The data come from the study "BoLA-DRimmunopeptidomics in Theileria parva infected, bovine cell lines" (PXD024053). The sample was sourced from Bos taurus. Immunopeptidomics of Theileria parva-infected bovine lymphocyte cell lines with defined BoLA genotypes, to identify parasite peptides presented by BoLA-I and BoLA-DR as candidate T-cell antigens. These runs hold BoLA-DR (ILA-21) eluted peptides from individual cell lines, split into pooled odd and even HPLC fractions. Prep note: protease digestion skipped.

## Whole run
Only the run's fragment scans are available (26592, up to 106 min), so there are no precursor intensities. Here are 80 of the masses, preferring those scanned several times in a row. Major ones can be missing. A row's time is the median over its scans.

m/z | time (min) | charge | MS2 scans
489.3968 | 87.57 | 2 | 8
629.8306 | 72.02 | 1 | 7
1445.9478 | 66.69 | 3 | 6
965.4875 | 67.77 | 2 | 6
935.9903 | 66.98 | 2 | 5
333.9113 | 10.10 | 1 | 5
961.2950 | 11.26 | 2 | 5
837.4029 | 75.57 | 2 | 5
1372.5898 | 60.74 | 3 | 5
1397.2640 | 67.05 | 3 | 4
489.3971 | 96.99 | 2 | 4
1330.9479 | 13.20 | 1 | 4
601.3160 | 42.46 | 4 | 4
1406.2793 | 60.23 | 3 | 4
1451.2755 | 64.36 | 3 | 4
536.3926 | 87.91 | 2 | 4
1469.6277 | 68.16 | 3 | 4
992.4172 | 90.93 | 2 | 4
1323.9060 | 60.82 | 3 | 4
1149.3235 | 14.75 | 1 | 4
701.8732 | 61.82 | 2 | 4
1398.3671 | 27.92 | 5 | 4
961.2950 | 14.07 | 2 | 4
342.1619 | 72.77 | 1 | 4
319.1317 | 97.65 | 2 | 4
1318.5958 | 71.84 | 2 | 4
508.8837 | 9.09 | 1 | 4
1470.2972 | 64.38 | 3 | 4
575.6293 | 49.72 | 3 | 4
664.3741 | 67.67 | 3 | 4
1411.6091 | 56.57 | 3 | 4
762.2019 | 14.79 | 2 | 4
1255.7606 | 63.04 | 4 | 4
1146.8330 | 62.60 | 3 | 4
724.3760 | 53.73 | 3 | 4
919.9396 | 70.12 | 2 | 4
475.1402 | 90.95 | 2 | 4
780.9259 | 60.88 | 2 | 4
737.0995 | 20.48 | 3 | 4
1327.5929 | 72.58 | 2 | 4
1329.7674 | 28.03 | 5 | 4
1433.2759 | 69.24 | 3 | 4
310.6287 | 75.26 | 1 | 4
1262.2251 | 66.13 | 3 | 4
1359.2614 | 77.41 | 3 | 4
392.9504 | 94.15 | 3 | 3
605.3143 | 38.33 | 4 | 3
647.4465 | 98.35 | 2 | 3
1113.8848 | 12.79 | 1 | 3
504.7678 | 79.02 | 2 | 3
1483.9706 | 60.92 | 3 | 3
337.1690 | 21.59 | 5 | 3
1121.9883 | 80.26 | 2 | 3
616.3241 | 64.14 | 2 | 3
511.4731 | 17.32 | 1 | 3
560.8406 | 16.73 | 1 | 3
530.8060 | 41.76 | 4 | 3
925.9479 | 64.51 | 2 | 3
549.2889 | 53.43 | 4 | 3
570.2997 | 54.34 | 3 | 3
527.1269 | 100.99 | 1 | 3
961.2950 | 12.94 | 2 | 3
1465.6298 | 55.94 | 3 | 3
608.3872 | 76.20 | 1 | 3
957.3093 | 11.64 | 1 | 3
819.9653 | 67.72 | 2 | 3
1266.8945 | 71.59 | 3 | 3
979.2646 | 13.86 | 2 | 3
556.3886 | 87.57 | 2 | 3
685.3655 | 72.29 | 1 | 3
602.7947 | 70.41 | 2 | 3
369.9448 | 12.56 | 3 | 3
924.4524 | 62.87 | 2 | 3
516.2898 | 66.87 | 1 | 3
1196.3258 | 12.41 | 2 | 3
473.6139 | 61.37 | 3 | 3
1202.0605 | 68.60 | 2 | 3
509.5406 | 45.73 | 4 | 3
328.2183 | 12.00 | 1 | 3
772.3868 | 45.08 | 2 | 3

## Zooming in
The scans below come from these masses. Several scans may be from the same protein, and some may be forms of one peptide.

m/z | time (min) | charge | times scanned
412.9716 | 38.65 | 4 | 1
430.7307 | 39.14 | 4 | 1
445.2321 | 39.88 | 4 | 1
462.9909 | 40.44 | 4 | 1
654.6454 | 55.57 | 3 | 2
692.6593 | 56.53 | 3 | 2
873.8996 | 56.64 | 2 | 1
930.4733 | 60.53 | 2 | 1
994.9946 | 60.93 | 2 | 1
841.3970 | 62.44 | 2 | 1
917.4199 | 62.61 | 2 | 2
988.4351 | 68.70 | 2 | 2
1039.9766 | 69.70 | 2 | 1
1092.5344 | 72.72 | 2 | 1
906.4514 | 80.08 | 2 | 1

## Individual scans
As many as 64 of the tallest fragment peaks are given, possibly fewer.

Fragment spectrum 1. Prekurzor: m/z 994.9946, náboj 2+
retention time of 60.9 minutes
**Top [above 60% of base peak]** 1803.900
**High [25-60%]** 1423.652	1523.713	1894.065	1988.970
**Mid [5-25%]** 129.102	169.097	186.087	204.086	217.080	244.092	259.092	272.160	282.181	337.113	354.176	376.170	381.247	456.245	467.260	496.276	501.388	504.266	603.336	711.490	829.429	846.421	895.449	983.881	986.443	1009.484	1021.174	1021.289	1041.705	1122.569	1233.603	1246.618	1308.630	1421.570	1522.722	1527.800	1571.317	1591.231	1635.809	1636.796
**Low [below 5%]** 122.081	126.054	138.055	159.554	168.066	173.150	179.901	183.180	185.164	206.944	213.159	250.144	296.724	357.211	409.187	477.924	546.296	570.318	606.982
Peptide call: GQPAIVDGELYNEVKVEE - 99%
Source protein: Nuclear migration protein nudC (NUDC, Q17QG2)
Assigned peaks: int. PA at 169.097 | int. IV-CO at 185.164 | b2 at 186.087 | int. IV at 213.159 | int. NE at 244.092 | y2-H2O at 259.092 | int. PAI at 282.181 | b4 at 354.176 | int. EVK at 357.211 | y3 at 376.170 | int. PAIV at 381.247 | b5 at 467.260 | int. PAIVD at 496.276 | y4 at 504.266 | y5 at 603.336 | y7 at 846.421 | y8 at 1009.484 | y9 at 1122.569 | y10-H2O at 1233.603 | y11 at 1308.630 | y12 at 1423.652 | y13 at 1522.722 | y14 at 1635.809 | y16 at 1803.900 | p at 1988.970

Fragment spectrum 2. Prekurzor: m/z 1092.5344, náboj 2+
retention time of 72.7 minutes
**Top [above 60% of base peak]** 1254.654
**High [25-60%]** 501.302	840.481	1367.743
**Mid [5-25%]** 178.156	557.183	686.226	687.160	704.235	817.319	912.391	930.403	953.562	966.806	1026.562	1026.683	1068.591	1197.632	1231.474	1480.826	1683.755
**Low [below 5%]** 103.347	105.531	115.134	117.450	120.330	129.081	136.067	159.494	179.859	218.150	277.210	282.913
Peptide call: DEGGESELLGEDLPLEPSVAK - 90%
Source protein: C-Jun-amino-terminal kinase-interacting protein 4 (SPAG9, A0A3Q1NAH5)
Assigned peaks: y2 at 218.150 | y5 at 501.302 | b6-H2O at 557.183 | b7-H2O at 686.226 | b7 at 704.235 | b8 at 817.319 | y8 at 840.481 | b9-H2O at 912.391 | b9 at 930.403 | y9 at 953.562 | y10 at 1068.591 | y11 at 1197.632 | y12 at 1254.654 | y13 at 1367.743 | y14 at 1480.826 | b16 at 1683.755

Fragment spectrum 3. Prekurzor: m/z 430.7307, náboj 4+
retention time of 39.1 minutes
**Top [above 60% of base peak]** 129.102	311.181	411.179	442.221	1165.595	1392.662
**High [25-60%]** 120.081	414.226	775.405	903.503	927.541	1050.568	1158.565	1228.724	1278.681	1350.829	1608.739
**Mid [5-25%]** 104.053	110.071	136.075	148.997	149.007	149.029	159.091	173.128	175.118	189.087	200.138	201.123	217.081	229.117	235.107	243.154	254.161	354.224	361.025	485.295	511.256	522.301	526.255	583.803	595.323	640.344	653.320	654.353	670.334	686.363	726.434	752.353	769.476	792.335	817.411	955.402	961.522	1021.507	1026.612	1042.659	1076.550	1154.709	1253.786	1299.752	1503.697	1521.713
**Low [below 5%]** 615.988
Peptide call: RPGMLDFKGKAKWDA - 99%
Source protein: Acyl-CoA-binding protein (DBI, P07107)
Assigned peaks: immonium M at 104.053 | immonium F at 120.081 | immonium W at 159.091 | b2 at 254.161 | b3 at 311.181 | a4 at 414.226 | b4 at 442.221 | b6 at 670.334 | y7 at 775.405 | y8 at 903.503 | y9 at 1050.568 | y10 at 1165.595 | y11 at 1278.681

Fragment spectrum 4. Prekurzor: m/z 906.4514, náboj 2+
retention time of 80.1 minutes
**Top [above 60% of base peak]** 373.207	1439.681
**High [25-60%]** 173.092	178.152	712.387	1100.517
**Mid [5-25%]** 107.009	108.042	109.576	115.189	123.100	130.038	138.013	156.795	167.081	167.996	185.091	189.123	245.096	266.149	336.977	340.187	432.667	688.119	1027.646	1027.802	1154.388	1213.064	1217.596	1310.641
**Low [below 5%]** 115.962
Peptide call: GGESELLGEDLPLEPSVA - 60%; else something unlisted - 40%
Source protein: C-Jun-amino-terminal kinase-interacting protein 4 (SPAG9, A0A3Q1NAH5), if the peptide is right
Assigned peaks: int. PS-H2O at 167.081 | int. PS at 185.091 | y2 at 189.123 | int. PLE at 340.187 | y4 at 373.207 | y7 at 712.387 | b11 at 1100.517 | b13 at 1310.641 | b14 at 1439.681

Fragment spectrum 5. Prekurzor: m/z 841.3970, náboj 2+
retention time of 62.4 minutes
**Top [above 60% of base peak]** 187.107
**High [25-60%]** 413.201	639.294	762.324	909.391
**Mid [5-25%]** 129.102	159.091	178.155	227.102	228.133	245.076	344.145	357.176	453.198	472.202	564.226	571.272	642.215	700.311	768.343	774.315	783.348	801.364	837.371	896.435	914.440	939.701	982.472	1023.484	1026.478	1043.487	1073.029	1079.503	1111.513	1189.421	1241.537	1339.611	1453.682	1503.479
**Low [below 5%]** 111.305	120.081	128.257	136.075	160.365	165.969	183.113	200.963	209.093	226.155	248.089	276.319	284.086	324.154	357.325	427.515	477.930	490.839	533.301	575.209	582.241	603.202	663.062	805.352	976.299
Peptide call: DEVQVETIEPEPEPA - 99%
Source protein: Signal transducing adaptor molecule (STAM, A0AAA9SD62)
Assigned peaks: y2 at 187.107 | int. EP-H2O at 209.093 | int. EP at 227.102 | int. VQ at 228.133 | b2 at 245.076 | int. PEP at 324.154 | b3 at 344.145 | int. EVQ at 357.176 | y4 at 413.201 | int. EPEP at 453.198 | b4 at 472.202 | b5 at 571.272 | y6 at 639.294 | b6 at 700.311 | y7 at 768.343 | b7-H2O at 783.348 | b7 at 801.364 | b8-H2O at 896.435 | b8 at 914.440 | y9 at 982.472 | b9 at 1043.487 | y10 at 1111.513

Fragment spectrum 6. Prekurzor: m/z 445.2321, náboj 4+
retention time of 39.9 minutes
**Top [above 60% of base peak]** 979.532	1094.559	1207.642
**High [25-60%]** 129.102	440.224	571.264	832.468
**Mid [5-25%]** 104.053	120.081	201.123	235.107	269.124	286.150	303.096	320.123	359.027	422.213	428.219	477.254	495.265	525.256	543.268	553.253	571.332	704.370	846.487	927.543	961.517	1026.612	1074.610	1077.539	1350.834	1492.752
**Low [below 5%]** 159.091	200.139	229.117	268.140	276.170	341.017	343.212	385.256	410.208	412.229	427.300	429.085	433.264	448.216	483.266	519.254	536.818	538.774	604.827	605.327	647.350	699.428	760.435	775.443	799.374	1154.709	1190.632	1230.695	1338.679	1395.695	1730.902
Peptide call: ERPGMLDFKGKAKWD - 99%
Source protein: Acyl-CoA-binding protein (DBI, P07107)
Assigned peaks: immonium M at 104.053 | immonium F at 120.081 | immonium W at 159.091 | int. KA at 200.139 | int. LD-CO at 201.123 | int. LD at 229.117 | b2-H2O at 268.140 | b2-NH3 at 269.124 | int. FK at 276.170 | b2 at 286.150 | y2 at 320.123 | int. KGKA at 385.256 | a4 at 412.229 | b4-H2O at 422.213 | b4 at 440.224 | y3 at 448.216 | y4 at 519.254 | y9-H2O++ at 538.774 | a5 at 543.268 | b5-H2O at 553.253 | b5 at 571.264 | y5 at 647.350 | y6 at 704.370 | b7 at 799.374 | y7 at 832.468 | y8-H2O at 961.517 | y8 at 979.532 | y9-NH3 at 1077.539 | y9 at 1094.559 | y10 at 1207.642 | y11 at 1338.679 | y12 at 1395.695 | y13 at 1492.752

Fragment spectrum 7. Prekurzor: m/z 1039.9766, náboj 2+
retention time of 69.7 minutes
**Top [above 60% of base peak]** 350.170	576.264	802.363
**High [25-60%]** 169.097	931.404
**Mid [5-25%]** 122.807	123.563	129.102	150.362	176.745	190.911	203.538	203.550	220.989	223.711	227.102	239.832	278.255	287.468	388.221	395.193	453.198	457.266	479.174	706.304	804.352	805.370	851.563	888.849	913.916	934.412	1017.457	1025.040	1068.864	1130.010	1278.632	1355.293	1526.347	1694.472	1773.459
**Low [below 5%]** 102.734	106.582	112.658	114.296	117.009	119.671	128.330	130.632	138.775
Peptide call: FSDEVQVETIEPEPEPAY - 90%
Source protein: Signal transducing adaptor molecule (STAM, A0AAA9SD62)
Assigned peaks: int. PA at 169.097 | int. EP at 227.102 | y3 at 350.170 | int. PEPA at 395.193 | int. EPEP at 453.198 | b4 at 479.174 | y5 at 576.264 | b6 at 706.304 | y7 at 802.363 | b7 at 805.370 | y8 at 931.404 | b8 at 934.412 | b9-H2O at 1017.457

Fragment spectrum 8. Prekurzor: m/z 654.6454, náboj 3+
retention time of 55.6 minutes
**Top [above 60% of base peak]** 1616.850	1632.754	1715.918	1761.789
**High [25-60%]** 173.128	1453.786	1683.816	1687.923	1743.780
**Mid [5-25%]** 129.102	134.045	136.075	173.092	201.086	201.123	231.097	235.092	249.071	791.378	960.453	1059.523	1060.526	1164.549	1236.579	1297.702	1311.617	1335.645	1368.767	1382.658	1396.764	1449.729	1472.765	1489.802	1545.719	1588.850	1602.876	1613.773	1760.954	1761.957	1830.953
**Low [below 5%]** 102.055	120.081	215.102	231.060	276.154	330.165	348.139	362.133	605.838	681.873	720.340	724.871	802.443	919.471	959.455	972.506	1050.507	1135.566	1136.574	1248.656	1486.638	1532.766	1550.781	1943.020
Peptide call: SLESYAFNMKATVEDEK - 99%
Source protein: Heat shock cognate 71 kDa protein (HSPA8, P19120)
Assigned peaks: immonium E at 102.055 | immonium F at 120.081 | y1-H2O at 129.102 | immonium Y at 136.075 | a2 at 173.128 | b2 at 201.123 | y2 at 276.154 | b3 at 330.165 | y6 at 720.340 | y7 at 791.378 | y8 at 919.471 | y9 at 1050.507 | y10 at 1164.549 | y11 at 1311.617 | y12 at 1382.658 | y13 at 1545.719 | y14 at 1632.754 | y15-H2O at 1743.780 | y15 at 1761.789
Probably mixed in: SRPGLGEPRFISVGYVDD/3 at m/z 655.33, with y1 at 134.045 | y2 at 249.071 | y3 at 348.139 | b12 at 1297.702 | b13 at 1396.764 | b14 at 1453.786 | b15 at 1616.850 | b16 at 1715.918 | b17 at 1830.953

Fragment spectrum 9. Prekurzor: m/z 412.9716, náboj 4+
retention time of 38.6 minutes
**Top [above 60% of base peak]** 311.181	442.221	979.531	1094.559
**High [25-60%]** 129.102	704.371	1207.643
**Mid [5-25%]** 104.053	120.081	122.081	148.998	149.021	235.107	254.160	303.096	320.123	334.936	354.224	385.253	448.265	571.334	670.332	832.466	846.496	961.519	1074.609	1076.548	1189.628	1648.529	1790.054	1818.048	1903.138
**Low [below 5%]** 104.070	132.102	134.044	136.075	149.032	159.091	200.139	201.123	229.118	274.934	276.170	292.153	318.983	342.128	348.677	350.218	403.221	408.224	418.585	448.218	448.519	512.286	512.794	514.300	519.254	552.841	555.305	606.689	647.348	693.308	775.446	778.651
Compared with scan 3, the neutral mass is about 71.04 Da lighter. Recurring here: that scan's b2, b3, b4 and b6. Shifted by that mass: scan 3's y7 to 704.371 (y6 here), y8 to 832.466 (y7 here), y9 to 979.531 (y8 here), y10 to 1094.559 (y9 here), y11 to 1207.643 (y10 here).
Peptide call: RPGMLDFKGKAKWD - 99%
Source protein: Acyl-CoA-binding protein (DBI, P07107)
Assigned peaks: immonium M at 104.053 | immonium F at 120.081 | y1 at 134.044 | immonium W at 159.091 | int. KA at 200.139 | int. LD-CO at 201.123 | int. LD at 229.118 | b2 at 254.160 | int. FK at 276.170 | b3 at 311.181 | y2 at 320.123 | int. KGKA at 385.253 | y10+++ at 403.221 | y7-NH3++ at 408.224 | b4 at 442.221 | y3 at 448.218 | y4 at 519.254 | b5 at 555.305 | y5 at 647.348 | b6 at 670.332 | y6 at 704.371 | y7 at 832.466 | y8-H2O at 961.519 | y8 at 979.531 | y9-H2O at 1076.548 | y9 at 1094.559 | y10-H2O at 1189.628 | y10 at 1207.643

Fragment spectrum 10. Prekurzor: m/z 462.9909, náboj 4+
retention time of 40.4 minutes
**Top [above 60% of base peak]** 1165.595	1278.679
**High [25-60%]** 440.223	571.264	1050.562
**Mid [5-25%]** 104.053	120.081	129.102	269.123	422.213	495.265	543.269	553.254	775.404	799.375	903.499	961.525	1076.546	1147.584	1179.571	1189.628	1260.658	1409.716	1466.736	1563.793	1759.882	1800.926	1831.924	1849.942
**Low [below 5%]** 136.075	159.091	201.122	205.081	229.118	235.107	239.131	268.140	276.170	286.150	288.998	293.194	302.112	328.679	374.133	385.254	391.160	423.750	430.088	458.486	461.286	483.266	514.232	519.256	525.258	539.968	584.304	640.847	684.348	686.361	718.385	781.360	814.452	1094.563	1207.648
Against scan 6, the neutral mass is about 71.04 Da heavier. The peaks in common include that scan's b2, b4, b5 and b7. Shifted by that mass: scan 6's y2 to 391.160 (y3 here), y3 to 519.256 (y4 here), y5 to 718.385 (y6 here), y6 to 775.404 (y7 here), y7 to 903.499 (y8 here).
Peptide call: ERPGMLDFKGKAKWDA - 99%
Source protein: Acyl-CoA-binding protein (DBI, P07107)
Assigned peaks: immonium M at 104.053 | immonium F at 120.081 | immonium W at 159.091 | int. LD-CO at 201.122 | y2 at 205.081 | int. LD at 229.118 | b2-H2O at 268.140 | b2-NH3 at 269.123 | int. FK at 276.170 | b2 at 286.150 | int. WD at 302.112 | int. KGKA at 385.254 | y3 at 391.160 | b4-H2O at 422.213 | b4 at 440.223 | p-H2O++++ at 458.486 | int. FKGK at 461.286 | int. PGMLD at 514.232 | y4 at 519.256 | a5 at 543.269 | b5-H2O at 553.254 | b5 at 571.264 | b6 at 684.348 | y6 at 718.385 | y7 at 775.404 | b7-H2O at 781.360 | b7 at 799.375 | y8 at 903.499 | y9 at 1050.562 | y10-H2O at 1147.584 | y10 at 1165.595 | y11-H2O at 1260.658 | y11 at 1278.679 | y12 at 1409.716 | y13 at 1466.736 | y14 at 1563.793 | b15 at 1759.882

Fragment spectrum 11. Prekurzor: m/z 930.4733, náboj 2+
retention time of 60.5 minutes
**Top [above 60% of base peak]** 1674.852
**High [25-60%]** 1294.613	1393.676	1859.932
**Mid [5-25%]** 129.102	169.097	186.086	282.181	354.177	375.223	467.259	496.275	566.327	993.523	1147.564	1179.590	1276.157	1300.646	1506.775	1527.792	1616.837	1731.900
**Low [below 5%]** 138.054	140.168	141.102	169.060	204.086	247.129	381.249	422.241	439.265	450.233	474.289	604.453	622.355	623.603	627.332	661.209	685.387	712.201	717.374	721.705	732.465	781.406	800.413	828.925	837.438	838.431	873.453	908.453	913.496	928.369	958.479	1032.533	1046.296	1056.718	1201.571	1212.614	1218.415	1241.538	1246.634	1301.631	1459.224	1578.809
Relative to scan 1, this peptide measures about 129.04 Da lighter. Recurring here: scan 1's b2, b4 and b5. Shifted by that mass: scan 1's y3 to 247.129 (y2 here), y4 to 375.223 (y3 here), y5 to 474.289 (y4 here), y7 to 717.374 (y6 here), y9 to 993.523 (y8 here).
Peptide call: GQPAIVDGELYNEVKVE - 99%
Source protein: Nuclear migration protein nudC (NUDC, Q17QG2)
Assigned peaks: int. PA-CO at 141.102 | b2-NH3 at 169.060 | int. PA at 169.097 | b2 at 186.086 | y2 at 247.129 | int. PAI at 282.181 | b4 at 354.177 | y3 at 375.223 | int. PAIV at 381.249 | a5 at 439.265 | b5-NH3 at 450.233 | b5 at 467.259 | y4 at 474.289 | int. PAIVD at 496.275 | b6 at 566.327 | y6 at 717.374 | y15-H2O++ at 828.925 | y8 at 993.523 | y10 at 1179.590 | y11 at 1294.613 | y12 at 1393.676 | y13 at 1506.775 | y15 at 1674.852 | p at 1859.932

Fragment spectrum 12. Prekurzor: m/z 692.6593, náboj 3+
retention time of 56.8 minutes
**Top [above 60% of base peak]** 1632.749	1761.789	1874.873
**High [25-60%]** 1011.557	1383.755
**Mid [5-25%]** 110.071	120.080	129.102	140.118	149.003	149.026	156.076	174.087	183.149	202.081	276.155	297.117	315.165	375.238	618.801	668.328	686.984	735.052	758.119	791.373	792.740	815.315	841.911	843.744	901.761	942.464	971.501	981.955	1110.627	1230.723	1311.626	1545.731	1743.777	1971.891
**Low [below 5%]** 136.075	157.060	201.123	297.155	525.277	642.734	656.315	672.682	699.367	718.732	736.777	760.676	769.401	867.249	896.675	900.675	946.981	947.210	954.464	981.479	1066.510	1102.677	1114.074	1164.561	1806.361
Compared with scan 8, this peptide measures about 114.04 Da heavier. Recurring here: that scan's y2, y7, y10, y11, y13, y14 and y15. Shifted by that mass: that scan's b2 to 315.165 (b3 here).
Peptide call: NSLESYAFNMKATVEDEK - 99%
Source protein: Heat shock cognate 71 kDa protein (HSPA8, P19120)
Assigned peaks: immonium F at 120.080 | y1-H2O at 129.102 | immonium Y at 136.075 | a2 at 174.087 | int. SL at 201.123 | b2 at 202.081 | y2 at 276.155 | b3-H2O at 297.155 | b3 at 315.165 | y11++ at 656.315 | p-NH3+++ at 686.984 | y7 at 791.373 | y10 at 1164.561 | y11 at 1311.626 | y13 at 1545.731 | y14 at 1632.749 | y15-H2O at 1743.777 | y15 at 1761.789 | y16 at 1874.873

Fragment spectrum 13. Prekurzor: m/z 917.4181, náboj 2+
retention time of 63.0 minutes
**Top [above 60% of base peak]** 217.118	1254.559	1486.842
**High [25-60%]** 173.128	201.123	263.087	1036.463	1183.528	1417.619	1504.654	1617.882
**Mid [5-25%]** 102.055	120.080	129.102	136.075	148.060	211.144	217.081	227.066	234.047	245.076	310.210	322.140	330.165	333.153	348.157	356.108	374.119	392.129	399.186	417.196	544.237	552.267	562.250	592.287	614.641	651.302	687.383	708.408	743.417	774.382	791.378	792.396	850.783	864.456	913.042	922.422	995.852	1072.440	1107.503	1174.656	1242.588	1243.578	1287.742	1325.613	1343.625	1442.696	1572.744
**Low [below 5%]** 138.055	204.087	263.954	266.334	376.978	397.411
Against scan 8, this peptide measures about 128.09 Da lighter. Recurring here: that scan's b2 and b3. Moved by the same mass: that scan's y2 to 148.060 (y1 here), y8 to 791.378 (y7 here), y9 to 922.422 (y8 here), y10 to 1036.463 (y9 here), y11 to 1183.528 (y10 here).
Peptide call: SLESYAFNMKATVEDE - 99%
Source protein: Heat shock cognate 71 kDa protein (HSPA8, P19120)
Assigned peaks: immonium E at 102.055 | immonium F at 120.080 | immonium Y at 136.075 | y1 at 148.060 | a2 at 173.128 | b2 at 201.123 | int. ES at 217.081 | y2-H2O at 245.076 | y2 at 263.087 | int. SYA at 322.140 | b3 at 330.165 | int. AFN at 333.153 | y3-H2O at 374.119 | y3 at 392.129 | b4-H2O at 399.186 | b4 at 417.196 | b5-H2O at 562.250 | b6 at 651.302 | y7 at 791.378 | y8 at 922.422 | y9 at 1036.463 | y10 at 1183.528 | b11 at 1242.588 | y11 at 1254.559 | b12-H2O at 1325.613 | b12 at 1343.625 | y12 at 1417.619 | b13 at 1442.696 | y13 at 1504.654

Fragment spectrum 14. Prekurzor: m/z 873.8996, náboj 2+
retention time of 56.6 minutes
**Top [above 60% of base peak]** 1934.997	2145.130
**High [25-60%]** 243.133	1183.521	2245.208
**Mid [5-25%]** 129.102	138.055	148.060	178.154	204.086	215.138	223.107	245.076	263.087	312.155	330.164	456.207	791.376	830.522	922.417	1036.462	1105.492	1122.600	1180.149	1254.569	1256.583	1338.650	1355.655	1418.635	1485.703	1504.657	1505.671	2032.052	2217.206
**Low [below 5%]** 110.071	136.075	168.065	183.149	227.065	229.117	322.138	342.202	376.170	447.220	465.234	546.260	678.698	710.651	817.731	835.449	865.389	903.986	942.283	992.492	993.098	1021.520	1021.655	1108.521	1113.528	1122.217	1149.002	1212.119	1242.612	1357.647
Compared with scan 13, this peptide measures about 87.04 Da lighter. Shared peaks include scan 13's y1, y2, y7, y8, y9, y10, y11 and y13. Moved by the same mass: that scan's b3 to 243.133 (b2 here), b4 to 330.164 (b3 here), b12 to 1256.583 (b11 here), b13 to 1355.655 (b12 here).
Peptide call: LESYAFNMKATVEDE - 99%
Source protein: Heat shock cognate 71 kDa protein (HSPA8, P19120)
Assigned peaks: immonium Y at 136.075 | y1 at 148.060 | a2 at 215.138 | b2 at 243.133 | y2-H2O at 245.076 | y2 at 263.087 | b3-H2O at 312.155 | int. SYA at 322.138 | b3 at 330.164 | b5-H2O at 546.260 | y7 at 791.376 | p-NH3++ at 865.389 | y8 at 922.417 | y9 at 1036.462 | y10 at 1183.521 | y11 at 1254.569 | b11 at 1256.583 | b12-NH3 at 1338.650 | b12 at 1355.655 | y13 at 1504.657

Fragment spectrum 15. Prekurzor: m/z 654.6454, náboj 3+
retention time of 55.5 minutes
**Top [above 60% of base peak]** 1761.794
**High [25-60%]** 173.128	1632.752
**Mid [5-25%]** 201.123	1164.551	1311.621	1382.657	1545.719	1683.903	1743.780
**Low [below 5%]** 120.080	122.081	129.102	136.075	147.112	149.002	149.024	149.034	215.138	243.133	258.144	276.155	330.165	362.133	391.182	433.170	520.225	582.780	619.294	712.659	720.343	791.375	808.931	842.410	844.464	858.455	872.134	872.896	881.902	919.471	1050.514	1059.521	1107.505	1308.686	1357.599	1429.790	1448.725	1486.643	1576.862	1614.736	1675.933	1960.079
Same precursor as scan 8 and at about the same time. Recurring here: scan 8's y8, y9, y10, y11, y12, y13, y14 and y15.
Peptide call: SLESYAFNMKATVEDEK - 99%
Source protein: Heat shock cognate 71 kDa protein (HSPA8, P19120)
Assigned peaks: immonium F at 120.080 | y1-H2O at 129.102 | immonium Y at 136.075 | y1 at 147.112 | a2 at 173.128 | b2 at 201.123 | int. LE-CO at 215.138 | int. LE at 243.133 | y2-H2O at 258.144 | y2 at 276.155 | b3 at 330.165 | y3 at 391.182 | y4 at 520.225 | y10++ at 582.780 | y5 at 619.294 | y6 at 720.343 | y7 at 791.375 | y15-NH3++ at 872.896 | y8 at 919.471 | y9 at 1050.514 | y10 at 1164.551 | y11 at 1311.621 | y12 at 1382.657 | y13 at 1545.719 | y14-H2O at 1614.736 | y14 at 1632.752 | y15-H2O at 1743.780 | y15 at 1761.794

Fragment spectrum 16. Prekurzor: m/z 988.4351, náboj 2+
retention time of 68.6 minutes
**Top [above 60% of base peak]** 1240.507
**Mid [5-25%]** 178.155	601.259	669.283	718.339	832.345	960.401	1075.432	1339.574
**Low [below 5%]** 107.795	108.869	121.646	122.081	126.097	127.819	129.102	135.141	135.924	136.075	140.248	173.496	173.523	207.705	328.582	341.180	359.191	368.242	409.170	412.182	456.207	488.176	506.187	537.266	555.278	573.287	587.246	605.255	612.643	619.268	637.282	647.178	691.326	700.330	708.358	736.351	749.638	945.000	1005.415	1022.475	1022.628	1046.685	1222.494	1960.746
Peptide call: unknown

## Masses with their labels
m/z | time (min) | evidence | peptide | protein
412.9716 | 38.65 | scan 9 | RPGMLDFKGKAKWD | DBI
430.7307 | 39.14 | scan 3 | RPGMLDFKGKAKWDA | DBI
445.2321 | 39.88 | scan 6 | ERPGMLDFKGKAKWD | DBI
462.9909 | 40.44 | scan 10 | ERPGMLDFKGKAKWDA | DBI
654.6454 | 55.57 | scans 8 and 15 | SLESYAFNMKATVEDEK | HSPA8
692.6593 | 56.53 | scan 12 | NSLESYAFNMKATVEDEK | HSPA8
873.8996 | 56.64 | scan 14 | LESYAFNMKATVEDE | HSPA8
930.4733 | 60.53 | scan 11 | GQPAIVDGELYNEVKVE | NUDC
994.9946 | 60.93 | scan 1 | GQPAIVDGELYNEVKVEE | NUDC
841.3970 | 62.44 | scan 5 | DEVQVETIEPEPEPA | STAM
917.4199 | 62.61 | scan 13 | SLESYAFNMKATVEDE | HSPA8
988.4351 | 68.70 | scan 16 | unlabelled | -
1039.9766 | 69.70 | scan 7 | FSDEVQVETIEPEPEPAY | STAM
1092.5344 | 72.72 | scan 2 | DEGGESELLGEDLPLEPSVAK | SPAG9
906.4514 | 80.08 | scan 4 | GGESELLGEDLPLEPSVA (uncertain) | SPAG9, if the peptide is right

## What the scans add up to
- Scans 1 and 11: 2 peptides of Nuclear migration protein nudC (NUDC, Q17QG2). These scans cover residues 214-231 of its 332 residues.
- Scans 3, 6, 9 and 10: 4 peptides of Acyl-CoA-binding protein (DBI, P07107). These scans cover residues 43-58 of its 87 residues.
- Scans 5 and 7: 2 peptides of Signal transducing adaptor molecule (STAM, A0AAA9SD62). These scans cover residues 284-301 of its 550 residues.
- Scans 8, 12, 13, 14 and 15: 4 peptides of Heat shock cognate 71 kDa protein (HSPA8, P19120). These scans cover residues 540-557 of its 650 residues.